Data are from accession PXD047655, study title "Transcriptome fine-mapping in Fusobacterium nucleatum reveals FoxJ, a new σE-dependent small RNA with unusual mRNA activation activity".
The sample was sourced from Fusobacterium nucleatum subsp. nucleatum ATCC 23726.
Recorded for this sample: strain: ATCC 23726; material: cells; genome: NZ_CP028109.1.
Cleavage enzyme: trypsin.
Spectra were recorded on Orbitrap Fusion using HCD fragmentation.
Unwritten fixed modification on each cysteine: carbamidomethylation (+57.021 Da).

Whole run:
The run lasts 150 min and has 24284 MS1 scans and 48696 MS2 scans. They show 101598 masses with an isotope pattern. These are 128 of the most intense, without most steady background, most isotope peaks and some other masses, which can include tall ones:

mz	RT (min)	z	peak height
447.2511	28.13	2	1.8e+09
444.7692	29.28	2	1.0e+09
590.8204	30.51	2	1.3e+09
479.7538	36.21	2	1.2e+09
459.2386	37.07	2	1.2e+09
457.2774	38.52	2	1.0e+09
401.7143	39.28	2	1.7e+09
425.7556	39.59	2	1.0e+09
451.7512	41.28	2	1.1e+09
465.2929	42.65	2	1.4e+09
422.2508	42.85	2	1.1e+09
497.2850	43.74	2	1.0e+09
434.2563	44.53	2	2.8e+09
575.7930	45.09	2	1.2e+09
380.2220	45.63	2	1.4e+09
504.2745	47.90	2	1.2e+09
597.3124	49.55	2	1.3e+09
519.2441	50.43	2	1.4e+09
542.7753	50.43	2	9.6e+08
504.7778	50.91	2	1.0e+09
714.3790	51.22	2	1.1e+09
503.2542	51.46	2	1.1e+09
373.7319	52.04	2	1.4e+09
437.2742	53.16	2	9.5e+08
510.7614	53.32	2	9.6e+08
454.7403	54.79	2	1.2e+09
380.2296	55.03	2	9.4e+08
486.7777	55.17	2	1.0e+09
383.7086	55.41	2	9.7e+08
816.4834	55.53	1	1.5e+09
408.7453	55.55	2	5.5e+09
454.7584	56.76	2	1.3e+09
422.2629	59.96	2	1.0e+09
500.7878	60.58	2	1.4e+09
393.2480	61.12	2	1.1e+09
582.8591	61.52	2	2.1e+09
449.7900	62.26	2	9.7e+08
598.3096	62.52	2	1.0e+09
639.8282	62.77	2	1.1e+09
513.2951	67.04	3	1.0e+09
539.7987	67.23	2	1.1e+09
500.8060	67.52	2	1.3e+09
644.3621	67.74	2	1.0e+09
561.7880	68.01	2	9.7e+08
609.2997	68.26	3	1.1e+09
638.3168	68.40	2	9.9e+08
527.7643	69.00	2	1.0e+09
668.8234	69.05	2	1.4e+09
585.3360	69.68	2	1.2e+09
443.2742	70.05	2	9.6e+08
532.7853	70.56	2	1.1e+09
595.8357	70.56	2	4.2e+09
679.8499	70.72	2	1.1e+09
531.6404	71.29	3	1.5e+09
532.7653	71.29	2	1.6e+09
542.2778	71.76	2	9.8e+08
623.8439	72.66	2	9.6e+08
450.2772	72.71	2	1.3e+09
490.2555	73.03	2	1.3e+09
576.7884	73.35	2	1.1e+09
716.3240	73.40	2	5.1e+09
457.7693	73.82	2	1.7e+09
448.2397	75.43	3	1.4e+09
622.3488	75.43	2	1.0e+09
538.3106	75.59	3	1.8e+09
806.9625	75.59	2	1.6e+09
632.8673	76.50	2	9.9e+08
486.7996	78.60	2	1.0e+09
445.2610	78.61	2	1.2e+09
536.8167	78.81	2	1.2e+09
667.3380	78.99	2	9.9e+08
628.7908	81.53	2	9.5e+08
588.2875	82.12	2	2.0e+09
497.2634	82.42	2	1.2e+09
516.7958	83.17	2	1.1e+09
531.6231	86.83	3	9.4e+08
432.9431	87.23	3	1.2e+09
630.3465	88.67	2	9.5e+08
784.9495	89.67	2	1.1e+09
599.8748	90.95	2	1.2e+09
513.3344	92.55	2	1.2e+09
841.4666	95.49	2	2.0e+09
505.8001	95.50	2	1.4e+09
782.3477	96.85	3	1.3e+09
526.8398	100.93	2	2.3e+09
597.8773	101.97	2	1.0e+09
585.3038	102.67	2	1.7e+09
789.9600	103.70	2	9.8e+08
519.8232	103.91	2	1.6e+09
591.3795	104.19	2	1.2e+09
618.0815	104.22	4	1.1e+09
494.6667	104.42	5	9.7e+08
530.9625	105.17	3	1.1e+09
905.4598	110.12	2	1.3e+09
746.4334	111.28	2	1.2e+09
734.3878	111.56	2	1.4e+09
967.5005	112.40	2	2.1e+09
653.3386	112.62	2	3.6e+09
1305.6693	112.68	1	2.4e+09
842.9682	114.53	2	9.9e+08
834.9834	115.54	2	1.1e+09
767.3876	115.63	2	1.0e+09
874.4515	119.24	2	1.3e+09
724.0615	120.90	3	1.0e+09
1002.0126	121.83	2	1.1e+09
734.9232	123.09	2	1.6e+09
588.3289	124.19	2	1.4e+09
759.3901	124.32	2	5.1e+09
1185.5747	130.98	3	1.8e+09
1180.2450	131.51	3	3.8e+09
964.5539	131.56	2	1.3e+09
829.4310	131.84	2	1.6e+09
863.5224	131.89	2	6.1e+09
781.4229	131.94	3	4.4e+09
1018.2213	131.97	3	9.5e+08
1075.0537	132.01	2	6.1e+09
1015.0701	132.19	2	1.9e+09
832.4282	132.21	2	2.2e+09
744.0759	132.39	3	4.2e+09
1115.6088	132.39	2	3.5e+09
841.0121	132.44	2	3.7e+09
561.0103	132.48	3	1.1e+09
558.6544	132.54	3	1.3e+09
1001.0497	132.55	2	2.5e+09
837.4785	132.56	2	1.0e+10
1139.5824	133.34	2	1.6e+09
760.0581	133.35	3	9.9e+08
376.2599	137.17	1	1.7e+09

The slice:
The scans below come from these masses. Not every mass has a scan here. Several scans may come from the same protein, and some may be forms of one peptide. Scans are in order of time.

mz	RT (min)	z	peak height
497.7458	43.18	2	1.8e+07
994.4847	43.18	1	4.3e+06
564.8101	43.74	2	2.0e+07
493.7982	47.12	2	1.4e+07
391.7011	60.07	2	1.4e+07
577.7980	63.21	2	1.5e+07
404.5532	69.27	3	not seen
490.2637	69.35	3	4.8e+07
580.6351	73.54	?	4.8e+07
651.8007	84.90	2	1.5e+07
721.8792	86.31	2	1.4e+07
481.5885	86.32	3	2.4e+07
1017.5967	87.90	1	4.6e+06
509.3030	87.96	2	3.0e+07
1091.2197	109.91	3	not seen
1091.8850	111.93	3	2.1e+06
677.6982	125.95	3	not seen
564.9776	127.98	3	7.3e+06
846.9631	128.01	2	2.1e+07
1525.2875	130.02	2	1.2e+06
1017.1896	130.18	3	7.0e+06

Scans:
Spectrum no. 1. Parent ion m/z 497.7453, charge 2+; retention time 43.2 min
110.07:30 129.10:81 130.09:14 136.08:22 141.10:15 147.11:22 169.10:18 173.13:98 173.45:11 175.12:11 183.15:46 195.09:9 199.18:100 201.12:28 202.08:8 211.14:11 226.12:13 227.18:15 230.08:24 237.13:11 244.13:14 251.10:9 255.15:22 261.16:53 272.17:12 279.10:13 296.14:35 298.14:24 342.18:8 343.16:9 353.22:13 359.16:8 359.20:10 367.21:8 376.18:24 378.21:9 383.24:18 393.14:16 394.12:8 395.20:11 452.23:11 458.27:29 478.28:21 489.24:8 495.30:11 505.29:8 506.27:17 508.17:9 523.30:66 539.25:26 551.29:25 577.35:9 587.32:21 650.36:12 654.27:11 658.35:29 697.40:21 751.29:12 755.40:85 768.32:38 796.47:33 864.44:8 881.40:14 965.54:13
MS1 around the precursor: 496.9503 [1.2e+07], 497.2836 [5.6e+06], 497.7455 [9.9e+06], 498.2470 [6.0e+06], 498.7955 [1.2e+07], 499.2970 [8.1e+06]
Identified fragments:
147.11	y(1)
261.16	y(2)
376.18	y(3)
539.25	y(4)
654.27	y(5)
768.32	y(6)
881.40	y(7)
227.18	b(2)
129.10	y(1)-H2O
130.09	y(1)-NH3
244.13	y(2)-NH3
359.16	y(3)-NH3
751.29	y(6)-NH3
199.18	a(2)
489.24	parent-NH3++
343.16	internal LND
393.14	internal NDY
394.12	internal DYD
508.17	internal NDYD
136.08	imm(Y)
What it could be: {"LLNDYDNK": "99%"}
Likely co-fragmented peptide: KVTGHPIPAEVSPR (3+, m/z 496.62): y(1) 175.12, y(2) 272.17, y(3) 359.20, y(4) 458.27, b(5) 523.30, y(5) 587.32, y(6) 658.35, y(7) 755.40, y(9) 965.54

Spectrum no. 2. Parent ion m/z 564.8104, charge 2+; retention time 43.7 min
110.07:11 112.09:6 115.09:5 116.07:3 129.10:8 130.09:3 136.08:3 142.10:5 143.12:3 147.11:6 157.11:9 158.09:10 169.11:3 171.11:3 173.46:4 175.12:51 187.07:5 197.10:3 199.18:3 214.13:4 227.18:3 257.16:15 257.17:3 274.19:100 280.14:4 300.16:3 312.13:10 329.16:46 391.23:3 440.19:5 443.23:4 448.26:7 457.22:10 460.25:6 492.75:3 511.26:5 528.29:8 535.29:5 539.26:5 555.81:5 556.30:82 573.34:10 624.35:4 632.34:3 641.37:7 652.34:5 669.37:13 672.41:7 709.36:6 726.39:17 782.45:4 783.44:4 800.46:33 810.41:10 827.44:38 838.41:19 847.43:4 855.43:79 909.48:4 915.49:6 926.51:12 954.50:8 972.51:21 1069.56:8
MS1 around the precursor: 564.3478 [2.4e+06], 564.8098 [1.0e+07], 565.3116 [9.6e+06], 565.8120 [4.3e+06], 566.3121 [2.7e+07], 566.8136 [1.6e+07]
Identified fragments:
175.12	y(1)
274.19	y(2)
460.25	y(4)
573.34	y(5)
672.41	y(6)
800.46	y(7)
915.49	y(8)
972.51	y(9)
214.13	b(2)
329.16	b(3)
457.22	b(4)
669.37	b(6)
726.39	b(7)
855.43	b(8)
954.50	b(9)
157.11	y(1)-H2O
158.09	y(1)-NH3
257.16	y(2)-NH3
443.23	y(4)-NH3
782.45	y(7)-H2O
783.44	y(7)-NH3
197.10	b(2)-NH3
312.13	b(3)-NH3
440.19	b(4)-NH3
539.26	b(5)-NH3
652.34	b(6)-NH3
709.36	b(7)-NH3
838.41	b(8)-NH3
641.37	a(6)
827.44	a(8)
926.51	a(9)
555.81	parent-H2O++
556.30	parent-NH3++
143.12	internal LG-CO
171.11	internal LG
187.07	internal GE
300.16	internal LGE
112.09	imm(R-NH3)
What it could be: {"RGDQVLGEVR": "99%"}
Likely co-fragmented peptide: AAHNDAVGPFK (2+, m/z 563.79): y(1) 147.11, b(3) 280.14, y(3) 391.23, y(4) 448.26, y(8) 847.43

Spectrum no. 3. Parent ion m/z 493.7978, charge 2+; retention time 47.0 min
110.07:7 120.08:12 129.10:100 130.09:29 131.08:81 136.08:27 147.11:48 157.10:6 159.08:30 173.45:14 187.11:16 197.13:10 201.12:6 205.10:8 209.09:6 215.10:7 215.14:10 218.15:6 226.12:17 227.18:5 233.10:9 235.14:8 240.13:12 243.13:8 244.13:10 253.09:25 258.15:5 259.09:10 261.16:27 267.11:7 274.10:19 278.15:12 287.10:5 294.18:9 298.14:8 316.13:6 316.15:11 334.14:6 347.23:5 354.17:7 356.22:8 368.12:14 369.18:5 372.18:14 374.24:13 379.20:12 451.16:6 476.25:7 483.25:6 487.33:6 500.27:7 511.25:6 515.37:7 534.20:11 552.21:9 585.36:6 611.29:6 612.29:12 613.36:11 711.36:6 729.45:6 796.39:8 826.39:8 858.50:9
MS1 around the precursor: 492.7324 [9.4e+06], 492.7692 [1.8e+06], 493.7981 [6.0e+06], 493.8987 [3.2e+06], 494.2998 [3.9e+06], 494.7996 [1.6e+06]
Identified fragments:
147.11	y(1)
261.16	y(2)
374.24	y(3)
487.33	y(4)
729.45	y(6)
858.50	y(7)
258.15	b(2)
500.27	b(4)
613.36	b(5)
129.10	y(1)-H2O
130.09	y(1)-NH3
244.13	y(2)-NH3
240.13	b(2)-H2O
369.18	b(3)-H2O
483.25	b(4)-NH3
585.36	a(5)
354.17	internal EEL-H2O
356.22	internal ELL
372.18	internal EEL
What it could be: {"KEELLLNK": "65%", "KELEIINK": "35%"}
Another sequence also explains some of the peaks.

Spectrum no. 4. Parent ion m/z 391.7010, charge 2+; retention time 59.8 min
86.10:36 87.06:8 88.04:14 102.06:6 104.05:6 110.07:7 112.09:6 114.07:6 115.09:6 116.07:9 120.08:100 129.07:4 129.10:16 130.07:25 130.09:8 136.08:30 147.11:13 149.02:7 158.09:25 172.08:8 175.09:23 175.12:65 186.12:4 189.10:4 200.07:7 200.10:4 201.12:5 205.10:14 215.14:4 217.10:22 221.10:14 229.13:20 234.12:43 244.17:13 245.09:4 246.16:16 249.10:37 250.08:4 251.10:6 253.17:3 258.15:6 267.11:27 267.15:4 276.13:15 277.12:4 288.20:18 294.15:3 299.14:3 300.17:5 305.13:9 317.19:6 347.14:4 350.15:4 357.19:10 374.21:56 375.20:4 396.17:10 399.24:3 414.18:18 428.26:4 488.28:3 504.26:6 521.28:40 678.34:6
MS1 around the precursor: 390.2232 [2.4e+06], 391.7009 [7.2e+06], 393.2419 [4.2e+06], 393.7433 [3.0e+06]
Identified fragments:
175.12	y(1)
246.16	y(2)
317.19	y(3)
374.21	y(4)
521.28	y(5)
158.09	y(1)-NH3
229.13	y(2)-NH3
300.17	y(3)-NH3
357.19	y(4)-NH3
504.26	y(5)-NH3
245.09	b(2)-NH3
87.06	a(1)
234.12	a(2)
129.07	internal GA
200.10	internal GAA
205.10	internal FG
276.13	internal FGA
112.09	imm(R-NH3)
120.08	imm(F)
What it could be: {"NFFGAAR": "99%"}

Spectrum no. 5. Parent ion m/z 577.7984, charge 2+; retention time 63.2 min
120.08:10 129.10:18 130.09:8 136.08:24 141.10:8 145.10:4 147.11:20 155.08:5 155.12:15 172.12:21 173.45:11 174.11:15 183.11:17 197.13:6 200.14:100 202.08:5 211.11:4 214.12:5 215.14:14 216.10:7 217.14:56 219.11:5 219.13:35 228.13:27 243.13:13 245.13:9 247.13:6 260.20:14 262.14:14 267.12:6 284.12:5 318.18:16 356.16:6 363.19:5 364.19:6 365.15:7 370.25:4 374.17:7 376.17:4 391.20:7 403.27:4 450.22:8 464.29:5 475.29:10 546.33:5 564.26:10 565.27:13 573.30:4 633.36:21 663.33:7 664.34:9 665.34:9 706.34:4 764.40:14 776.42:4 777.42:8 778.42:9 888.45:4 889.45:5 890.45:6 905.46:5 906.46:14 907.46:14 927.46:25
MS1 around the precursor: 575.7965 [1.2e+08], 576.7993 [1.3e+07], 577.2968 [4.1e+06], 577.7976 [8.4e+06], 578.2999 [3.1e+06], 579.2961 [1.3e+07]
Identified fragments:
147.11	y(1)
260.20	y(2)
475.29	y(4)
546.33	y(5)
633.36	y(6)
764.40	y(7)
927.46	y(8)
228.13	b(2)
391.20	b(3)
129.10	y(1)-H2O
130.09	y(1)-NH3
370.25	y(3)-H2O
211.11	b(2)-NH3
374.17	b(3)-NH3
200.14	a(2)
136.08	imm(Y)
What it could be: {"NIYMSASQIK": "99%"}

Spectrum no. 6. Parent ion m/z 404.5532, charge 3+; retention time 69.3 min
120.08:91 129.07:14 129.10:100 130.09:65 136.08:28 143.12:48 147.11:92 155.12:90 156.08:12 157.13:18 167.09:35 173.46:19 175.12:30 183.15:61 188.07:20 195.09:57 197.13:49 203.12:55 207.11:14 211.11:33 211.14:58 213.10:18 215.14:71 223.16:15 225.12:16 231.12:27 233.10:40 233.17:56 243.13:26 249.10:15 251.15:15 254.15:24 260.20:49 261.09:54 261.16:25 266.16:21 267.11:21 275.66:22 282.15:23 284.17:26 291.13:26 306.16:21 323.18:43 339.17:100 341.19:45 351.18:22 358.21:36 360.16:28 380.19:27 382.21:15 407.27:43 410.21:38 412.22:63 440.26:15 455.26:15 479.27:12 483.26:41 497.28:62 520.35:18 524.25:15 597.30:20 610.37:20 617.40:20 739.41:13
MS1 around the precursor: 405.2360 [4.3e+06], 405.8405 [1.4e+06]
Identified fragments:
147.11	y(1)
284.17	y(2)
341.19	y(3)
440.26	y(4)
497.28	y(5)
610.37	y(6)
739.41	y(7)
231.12	b(2)
360.16	b(3)
129.10	y(1)-H2O
130.09	y(1)-NH3
266.16	y(2)-H2O
323.18	y(3)-H2O
203.12	a(2)
What it could be: {"VMEIEIGVGHK": "99%"}

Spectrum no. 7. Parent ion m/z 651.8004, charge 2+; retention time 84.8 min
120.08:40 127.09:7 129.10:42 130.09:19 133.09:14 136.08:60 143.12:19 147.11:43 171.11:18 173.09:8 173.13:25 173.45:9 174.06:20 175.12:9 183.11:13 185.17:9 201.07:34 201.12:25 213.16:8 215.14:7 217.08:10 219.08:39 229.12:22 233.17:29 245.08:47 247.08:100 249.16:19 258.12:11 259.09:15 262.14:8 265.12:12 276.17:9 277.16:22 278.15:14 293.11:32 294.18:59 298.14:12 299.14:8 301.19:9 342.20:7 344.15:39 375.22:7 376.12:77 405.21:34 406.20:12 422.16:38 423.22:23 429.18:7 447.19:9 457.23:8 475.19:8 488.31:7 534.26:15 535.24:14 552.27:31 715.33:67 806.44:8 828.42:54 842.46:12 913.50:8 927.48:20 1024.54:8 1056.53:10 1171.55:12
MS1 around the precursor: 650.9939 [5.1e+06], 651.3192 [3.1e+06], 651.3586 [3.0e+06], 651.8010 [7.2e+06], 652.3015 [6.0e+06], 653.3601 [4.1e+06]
Identified fragments:
147.11	y(1)
294.18	y(2)
423.22	y(3)
552.27	y(4)
715.33	y(5)
828.42	y(6)
927.48	y(7)
1056.53	y(8)
1171.55	y(9)
247.08	b(2)
376.12	b(3)
475.19	b(4)
129.10	y(1)-H2O
130.09	y(1)-NH3
276.17	y(2)-H2O
277.16	y(2)-NH3
405.21	y(3)-H2O
406.20	y(3)-NH3
534.26	y(4)-H2O
535.24	y(4)-NH3
219.08	a(2)
447.19	a(4)
185.17	internal VI-CO
201.12	internal EV-CO
213.16	internal VI
217.08	internal DE-CO
229.12	internal EV
245.08	internal DE
259.09	internal EE
265.12	internal YE-CO
293.11	internal YE
342.20	internal EVI
344.15	internal DEV
422.16	internal YEE
457.23	internal DEVI
120.08	imm(F)
136.08	imm(Y)
What it could be: {"MDEVIYEEFK": "99%"}

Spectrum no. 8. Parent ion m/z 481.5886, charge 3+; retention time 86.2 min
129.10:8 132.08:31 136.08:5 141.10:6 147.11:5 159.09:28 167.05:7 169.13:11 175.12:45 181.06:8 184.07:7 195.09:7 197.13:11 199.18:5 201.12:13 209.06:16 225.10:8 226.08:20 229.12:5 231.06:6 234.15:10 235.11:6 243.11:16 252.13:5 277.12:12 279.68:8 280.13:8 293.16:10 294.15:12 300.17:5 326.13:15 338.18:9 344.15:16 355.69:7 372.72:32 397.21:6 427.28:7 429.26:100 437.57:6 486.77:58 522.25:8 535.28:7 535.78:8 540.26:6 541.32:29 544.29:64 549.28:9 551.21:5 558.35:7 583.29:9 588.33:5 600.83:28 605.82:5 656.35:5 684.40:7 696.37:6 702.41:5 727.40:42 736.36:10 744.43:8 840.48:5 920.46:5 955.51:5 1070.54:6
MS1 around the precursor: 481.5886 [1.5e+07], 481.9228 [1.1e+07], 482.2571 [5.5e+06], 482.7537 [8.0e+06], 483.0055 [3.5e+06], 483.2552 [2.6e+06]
Identified fragments:
175.12	y(1)
558.35	y(4)
279.68	y(4)++
744.43	y(5)
372.72	y(5)++
429.26	y(6)++
486.77	y(7)++
544.29	y(8)++
600.83	y(9)++
243.11	b(2)
427.28	y(3)-NH3
541.32	y(4)-NH3
727.40	y(5)-NH3
840.48	y(6)-NH3
955.51	y(7)-NH3
1070.54	y(8)-NH3
535.28	y(8)-H2O++
535.78	y(8)-NH3++
656.35	y(10)-NH3++
225.10	b(2)-H2O
226.08	b(2)-NH3
338.18	b(3)-H2O
201.12	internal ID-CO
229.12	internal ID
231.06	internal DD
300.17	internal IW
344.15	internal IDD
159.09	imm(W)
What it could be: {"NQIDDIWNLRR": "99%"}
Likely co-fragmented peptide: MGHITLASPVSHIWYSK (4+, m/z 482.50): y(1) 147.11, y(2) 234.15, b(3) 326.13, y(3) 397.21, b(5) 540.26, y(4) 583.29, y(5) 696.37, y(7) 920.46

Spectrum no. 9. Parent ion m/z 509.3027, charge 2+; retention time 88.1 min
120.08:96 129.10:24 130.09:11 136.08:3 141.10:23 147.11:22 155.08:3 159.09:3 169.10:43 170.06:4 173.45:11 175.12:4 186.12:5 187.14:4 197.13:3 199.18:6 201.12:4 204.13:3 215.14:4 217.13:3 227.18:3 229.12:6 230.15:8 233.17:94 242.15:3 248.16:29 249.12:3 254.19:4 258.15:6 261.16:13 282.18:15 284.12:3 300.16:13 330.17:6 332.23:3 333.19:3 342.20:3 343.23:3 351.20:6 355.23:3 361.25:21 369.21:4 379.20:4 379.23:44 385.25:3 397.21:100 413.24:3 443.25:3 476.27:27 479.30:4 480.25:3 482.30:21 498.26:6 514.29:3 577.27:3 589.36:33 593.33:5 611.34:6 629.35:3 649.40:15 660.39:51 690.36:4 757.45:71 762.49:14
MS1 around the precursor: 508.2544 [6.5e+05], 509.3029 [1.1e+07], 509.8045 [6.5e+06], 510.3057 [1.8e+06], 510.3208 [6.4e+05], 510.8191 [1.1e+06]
Identified fragments:
147.11	y(1)
248.16	y(2)
361.25	y(3)
476.27	y(4)
589.36	y(5)
660.39	y(6)
757.45	y(7)
379.23	y(7)++
261.16	b(2)
129.10	y(1)-H2O
130.09	y(1)-NH3
230.15	y(2)-H2O
343.23	y(3)-H2O
233.17	a(2)
141.10	internal PA-CO
169.10	internal PA
187.14	internal IT-CO
197.13	internal IT-H2O
201.12	internal ID-CO
215.14	internal IT
229.12	internal ID
282.18	internal PAI
300.16	internal AID
330.17	internal DIT
342.20	internal IDI
397.21	internal PAID
413.24	internal AIDI
443.25	internal IDIT
611.34	internal PAIDIT
120.08	imm(F)
What it could be: {"IFPAIDITK": "99%"}

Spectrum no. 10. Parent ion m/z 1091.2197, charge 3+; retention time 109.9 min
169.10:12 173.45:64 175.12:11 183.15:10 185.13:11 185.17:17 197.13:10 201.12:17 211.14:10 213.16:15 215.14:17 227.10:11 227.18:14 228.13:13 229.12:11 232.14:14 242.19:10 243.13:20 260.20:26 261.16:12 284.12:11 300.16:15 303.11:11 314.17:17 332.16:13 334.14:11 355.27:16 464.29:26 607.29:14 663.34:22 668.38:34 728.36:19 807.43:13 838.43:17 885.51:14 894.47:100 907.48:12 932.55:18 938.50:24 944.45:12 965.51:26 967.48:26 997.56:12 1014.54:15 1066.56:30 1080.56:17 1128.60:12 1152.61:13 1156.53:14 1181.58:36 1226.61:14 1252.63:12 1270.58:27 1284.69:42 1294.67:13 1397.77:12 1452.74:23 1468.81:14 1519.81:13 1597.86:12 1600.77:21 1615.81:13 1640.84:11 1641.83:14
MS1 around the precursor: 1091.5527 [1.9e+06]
Identified fragments:
260.20	y(2)
464.29	y(4)
668.38	y(6)
894.47	y(8)
965.51	y(9)
1066.56	y(10)
1181.58	y(11)
1294.67	y(12)
1452.74	y(14)
1615.81	y(15)
242.19	b(2)
355.27	b(3)
885.51	b(8)
1014.54	b(9)
1128.60	b(10)
663.34	b(12)-H2O++
728.36	b(13)-NH3++
284.12	internal PEG
314.17	internal ELA
334.14	internal EGF
What it could be: {"KLISNSLEENNTELAYGTLDTAPEGFGFLK": "99%"}

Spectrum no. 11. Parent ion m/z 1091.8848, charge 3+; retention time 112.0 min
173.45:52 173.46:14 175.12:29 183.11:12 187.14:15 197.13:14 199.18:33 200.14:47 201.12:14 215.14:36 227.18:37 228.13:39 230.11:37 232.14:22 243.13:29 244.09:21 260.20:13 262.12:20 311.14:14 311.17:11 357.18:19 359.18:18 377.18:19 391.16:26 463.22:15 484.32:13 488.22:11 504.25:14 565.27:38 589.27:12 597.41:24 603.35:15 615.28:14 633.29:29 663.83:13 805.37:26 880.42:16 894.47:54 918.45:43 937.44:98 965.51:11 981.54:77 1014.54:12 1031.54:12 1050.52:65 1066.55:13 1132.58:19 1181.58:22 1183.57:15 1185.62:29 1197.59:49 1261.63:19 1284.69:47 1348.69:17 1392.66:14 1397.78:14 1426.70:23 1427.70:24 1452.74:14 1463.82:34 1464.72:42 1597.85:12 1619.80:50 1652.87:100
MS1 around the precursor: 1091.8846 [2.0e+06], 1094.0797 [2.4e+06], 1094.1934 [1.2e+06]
Identified fragments:
260.20	y(2)
894.47	y(8)
965.51	y(9)
1066.55	y(10)
1181.58	y(11)
1452.74	y(14)
1014.54	b(9)
663.83	b(12)-NH3++
What it could be: {"KLISNSLEENNTELAYGTLDTAPEGFGFLK with an M+2 precursor": "45%", "KLISNSLEENN(+0.98)TELAYGTLDTAPEGFGFLK with an M+1 precursor": "5%", "KLISNSLEEN(+0.98)NTELAYGTLDTAPEGFGFLK with an M+1 precursor": "5%"}
Deamidation and a 13C precursor both add about 1 Da.

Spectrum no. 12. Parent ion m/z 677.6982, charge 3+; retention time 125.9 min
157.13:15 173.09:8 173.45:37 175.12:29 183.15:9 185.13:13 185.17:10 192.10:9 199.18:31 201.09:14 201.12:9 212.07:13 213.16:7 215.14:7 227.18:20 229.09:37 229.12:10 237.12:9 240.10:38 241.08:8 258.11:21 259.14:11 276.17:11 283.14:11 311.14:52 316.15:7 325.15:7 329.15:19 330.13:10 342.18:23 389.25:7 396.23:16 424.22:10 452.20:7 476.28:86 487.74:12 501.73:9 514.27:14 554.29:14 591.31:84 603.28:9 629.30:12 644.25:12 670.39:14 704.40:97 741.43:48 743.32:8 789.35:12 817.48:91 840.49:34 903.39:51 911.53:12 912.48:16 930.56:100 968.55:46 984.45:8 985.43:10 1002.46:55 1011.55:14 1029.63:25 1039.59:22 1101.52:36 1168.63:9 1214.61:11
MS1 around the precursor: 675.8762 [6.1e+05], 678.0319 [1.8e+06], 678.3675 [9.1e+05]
Identified fragments:
175.12	y(1)
276.17	y(2)
389.25	y(3)
476.28	y(4)
591.31	y(5)
704.40	y(6)
817.48	y(7)
930.56	y(8)
1029.63	y(9)
603.28	b(5)
789.35	b(7)
903.39	b(8)
452.20	b(8)++
1002.46	b(9)
501.73	b(9)++
1101.52	b(10)
1214.61	b(11)
259.14	y(2)-NH3
984.45	b(9)-H2O
985.43	b(9)-NH3
185.17	internal VI-CO
199.18	internal IL-CO
201.12	internal SL
213.16	internal VI
215.14	internal LT
227.18	internal IL
229.12	internal VE
316.15	internal LDS
What it could be: {"MKVEDGENVVILLDSLTR": "99%"}

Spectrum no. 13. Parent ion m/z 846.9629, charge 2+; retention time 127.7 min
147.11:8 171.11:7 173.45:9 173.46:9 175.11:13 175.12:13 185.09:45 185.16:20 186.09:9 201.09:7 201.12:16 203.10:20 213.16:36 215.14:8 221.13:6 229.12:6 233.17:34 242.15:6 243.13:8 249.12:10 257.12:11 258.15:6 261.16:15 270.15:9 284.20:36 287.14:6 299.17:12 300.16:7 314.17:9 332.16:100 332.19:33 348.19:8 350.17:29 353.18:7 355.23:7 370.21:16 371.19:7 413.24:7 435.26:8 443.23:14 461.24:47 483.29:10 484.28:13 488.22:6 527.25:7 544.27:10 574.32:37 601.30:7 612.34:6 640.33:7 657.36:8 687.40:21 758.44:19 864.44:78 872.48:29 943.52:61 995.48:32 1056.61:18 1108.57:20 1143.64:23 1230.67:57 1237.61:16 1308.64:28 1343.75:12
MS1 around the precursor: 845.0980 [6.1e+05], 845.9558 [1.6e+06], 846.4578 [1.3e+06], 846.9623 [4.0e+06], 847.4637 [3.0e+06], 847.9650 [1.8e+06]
Identified fragments:
147.11	y(1)
332.19	y(3)
461.24	y(4)
574.32	y(5)
687.40	y(6)
758.44	y(7)
872.48	y(8)
943.52	y(9)
1056.61	y(10)
1143.64	y(11)
1230.67	y(12)
1343.75	y(13)
203.10	b(2)
350.17	b(3)
258.15	y(2)-NH3
443.23	y(4)-H2O
185.09	b(2)-H2O
332.16	b(3)-H2O
175.11	a(2)
186.09	internal AN
201.12	internal IS
215.14	internal IE-CO
221.13	internal TF-CO
233.17	internal FI-CO
243.13	internal IE
249.12	internal TF
257.12	internal ANA
261.16	internal FI
299.17	internal IAN
300.16	internal IEG
348.19	internal FIS
370.21	internal IANA
413.24	internal LIEG
What it could be: {"TTFISSIANALIEGQK": "99%"}

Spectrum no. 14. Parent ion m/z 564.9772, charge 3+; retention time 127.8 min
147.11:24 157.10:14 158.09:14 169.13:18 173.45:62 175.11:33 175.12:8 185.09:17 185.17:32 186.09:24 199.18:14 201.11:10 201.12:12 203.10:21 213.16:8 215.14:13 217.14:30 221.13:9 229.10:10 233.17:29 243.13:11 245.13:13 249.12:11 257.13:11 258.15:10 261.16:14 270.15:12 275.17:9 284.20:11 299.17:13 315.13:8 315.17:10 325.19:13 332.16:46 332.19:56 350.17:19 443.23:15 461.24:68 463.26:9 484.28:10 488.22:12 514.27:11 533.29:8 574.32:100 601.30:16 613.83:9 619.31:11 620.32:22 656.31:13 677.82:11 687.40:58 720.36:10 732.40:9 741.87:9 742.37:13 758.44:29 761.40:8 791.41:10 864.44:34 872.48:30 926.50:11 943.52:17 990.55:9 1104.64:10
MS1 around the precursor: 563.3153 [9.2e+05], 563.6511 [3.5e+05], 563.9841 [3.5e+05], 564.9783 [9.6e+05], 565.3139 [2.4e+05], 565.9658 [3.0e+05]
Same neutral mass as scan 13, in a different charge state and at about the same time. Recurring here: that scan's y(1), y(3), y(4), y(5), y(6), y(7), y(8) and y(9).
Identified fragments:
147.11	y(1)
275.17	y(2)
332.19	y(3)
461.24	y(4)
574.32	y(5)
687.40	y(6)
758.44	y(7)
872.48	y(8)
943.52	y(9)
203.10	b(2)
350.17	b(3)
463.26	b(4)
258.15	y(2)-NH3
315.17	y(3)-NH3
443.23	y(4)-H2O
926.50	y(9)-NH3
185.09	b(2)-H2O
332.16	b(3)-H2O
619.31	b(6)-H2O
732.40	b(7)-H2O
175.11	a(2)
158.09	internal AN-CO
186.09	internal AN
201.12	internal IS
215.14	internal IE-CO
221.13	internal TF-CO
233.17	internal FI-CO
243.13	internal IE
249.12	internal TF
257.13	internal ANA
261.16	internal FI
299.17	internal IAN
315.13	internal EGQ
What it could be: {"TTFISSIANALIEGQK": "99%"}

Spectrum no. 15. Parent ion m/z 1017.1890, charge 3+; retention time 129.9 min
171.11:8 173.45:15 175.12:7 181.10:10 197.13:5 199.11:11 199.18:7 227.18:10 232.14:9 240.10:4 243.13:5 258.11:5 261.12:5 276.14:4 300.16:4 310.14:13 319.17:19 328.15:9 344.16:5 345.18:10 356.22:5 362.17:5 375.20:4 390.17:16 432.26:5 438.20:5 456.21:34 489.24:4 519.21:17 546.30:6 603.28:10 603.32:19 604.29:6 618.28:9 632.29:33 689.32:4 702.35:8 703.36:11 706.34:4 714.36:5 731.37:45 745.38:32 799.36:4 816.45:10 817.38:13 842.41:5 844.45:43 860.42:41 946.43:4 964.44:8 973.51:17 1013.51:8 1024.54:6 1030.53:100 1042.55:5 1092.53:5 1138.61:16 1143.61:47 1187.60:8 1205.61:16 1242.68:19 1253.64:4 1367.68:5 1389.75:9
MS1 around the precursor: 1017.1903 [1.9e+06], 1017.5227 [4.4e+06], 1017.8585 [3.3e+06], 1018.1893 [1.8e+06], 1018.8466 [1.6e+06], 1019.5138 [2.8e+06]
Identified fragments:
175.12	y(1)
232.14	y(2)
319.17	y(3)
432.26	y(4)
546.30	y(5)
603.32	y(6)
860.42	y(8)
973.51	y(9)
1030.53	y(10)
1143.61	y(11)
1242.68	y(12)
1389.75	y(13)
197.13	b(2)
489.24	b(4)
618.28	b(5)
844.45	b(7)
1042.55	b(9)
1205.61	b(10)
714.36	y(7)-NH3
842.41	y(8)-H2O
1013.51	y(10)-NH3
1024.54	b(9)-H2O
1187.60	b(10)-H2O
816.45	a(7)
171.11	internal LG
181.10	internal PT-H2O
199.11	internal PT
199.18	internal LI-CO
227.18	internal LI
240.10	internal EQ-H2O
243.13	internal EL
258.11	internal EQ
261.12	internal PY
276.14	internal QF
300.16	internal GIE
310.14	internal PTE-H2O
328.15	internal PTE
344.16	internal PTY-H2O
356.22	internal ELI
362.17	internal PTY
375.20	internal QFV
390.17	internal PYE
456.21	internal PTEQ
519.21	internal PYEE
603.28	internal PTEQF
632.29	internal PYEEL
689.32	internal PTYPTE
702.35	internal PTEQFV
745.38	internal PYEELI
What it could be: {"VPYEELIPTYPTEQFVLGIEQGNISGR": "99%"}

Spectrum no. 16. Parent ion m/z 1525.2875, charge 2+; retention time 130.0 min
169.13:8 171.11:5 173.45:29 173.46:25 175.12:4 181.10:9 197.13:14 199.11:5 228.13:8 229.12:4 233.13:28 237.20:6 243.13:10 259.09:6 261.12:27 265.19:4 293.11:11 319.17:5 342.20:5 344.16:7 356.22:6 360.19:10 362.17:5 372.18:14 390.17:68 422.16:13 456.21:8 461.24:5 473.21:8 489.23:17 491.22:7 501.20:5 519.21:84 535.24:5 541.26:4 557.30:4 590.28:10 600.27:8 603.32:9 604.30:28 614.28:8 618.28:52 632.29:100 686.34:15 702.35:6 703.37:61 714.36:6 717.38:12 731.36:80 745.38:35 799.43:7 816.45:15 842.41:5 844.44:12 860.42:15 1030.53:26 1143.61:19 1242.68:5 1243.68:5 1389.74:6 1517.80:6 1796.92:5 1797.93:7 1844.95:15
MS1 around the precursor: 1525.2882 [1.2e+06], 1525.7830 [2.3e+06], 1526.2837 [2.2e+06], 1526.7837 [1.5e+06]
Same neutral mass as scan 15, at another charge and at about the same time. Shared peaks include that scan's y(1), y(3), y(6), y(8), y(10), y(11), y(12) and y(13).
Identified fragments:
175.12	y(1)
319.17	y(3)
603.32	y(6)
860.42	y(8)
1030.53	y(10)
1143.61	y(11)
1242.68	y(12)
1389.74	y(13)
1517.80	y(14)
1844.95	y(17)
197.13	b(2)
360.19	b(3)
489.23	b(4)
618.28	b(5)
731.36	b(6)
844.44	b(7)
714.36	y(7)-NH3
842.41	y(8)-H2O
600.27	b(5)-H2O
169.13	a(2)
461.24	a(4)
590.28	a(5)
703.37	a(6)
816.45	a(7)
344.16	internal PTY-H2O
356.22	internal ELI
362.17	internal PTY
372.18	internal EEL
390.17	internal PYE
422.16	internal YEE
456.21	internal PTEQ
491.22	internal YPTE
519.21	internal PYEE
535.24	internal YEEL
632.29	internal PYEEL
702.35	internal PTEQFV
745.38	internal PYEELI
1243.68	y(12) 13C
What it could be: {"VPYEELIPTYPTEQFVLGIEQGNISGR": "99%"}

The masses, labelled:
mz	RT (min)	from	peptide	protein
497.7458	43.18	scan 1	LLNDYDNK	rho
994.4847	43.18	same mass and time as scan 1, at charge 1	LLNDYDNK	rho
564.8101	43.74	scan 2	RGDQVLGEVR	rho
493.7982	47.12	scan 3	KEELLLNK (uncertain)	rho, if the peptide is right
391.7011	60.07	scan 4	NFFGAAR	rho
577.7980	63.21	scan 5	NIYMSASQIK	rho
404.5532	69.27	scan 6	VMEIEIGVGHK	a variant or close relative of rho
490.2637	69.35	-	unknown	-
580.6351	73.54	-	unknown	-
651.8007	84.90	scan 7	MDEVIYEEFK	rho
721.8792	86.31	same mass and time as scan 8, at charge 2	NQIDDIWNLRR	rho
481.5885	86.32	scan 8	NQIDDIWNLRR	rho
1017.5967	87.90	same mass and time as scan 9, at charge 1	IFPAIDITK	rho
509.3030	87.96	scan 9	IFPAIDITK	rho
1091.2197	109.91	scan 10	KLISNSLEENNTELAYGTLDTAPEGFGFLK	a variant or close relative of rho
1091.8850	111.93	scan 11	KLISNSLEENNTELAYGTLDTAPEGFGFLK with an M+2 precursor (only a guess)	a variant or close relative of rho, if the peptide is right
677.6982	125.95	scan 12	MKVEDGENVVILLDSLTR	rho
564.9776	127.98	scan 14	TTFISSIANALIEGQK	rho
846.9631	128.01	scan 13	TTFISSIANALIEGQK	rho
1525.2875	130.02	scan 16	VPYEELIPTYPTEQFVLGIEQGNISGR	rho
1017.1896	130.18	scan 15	VPYEELIPTYPTEQFVLGIEQGNISGR	rho

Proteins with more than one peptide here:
- Scans 1, 2, 4, 5, 6, 7, 8, 9, 10, 12, 13, 14, 15 and 16: 12 peptides of Transcription termination factor Rho (rho, Q8RG42) or of its close relatives. Scans 3 and 11 may belong here too.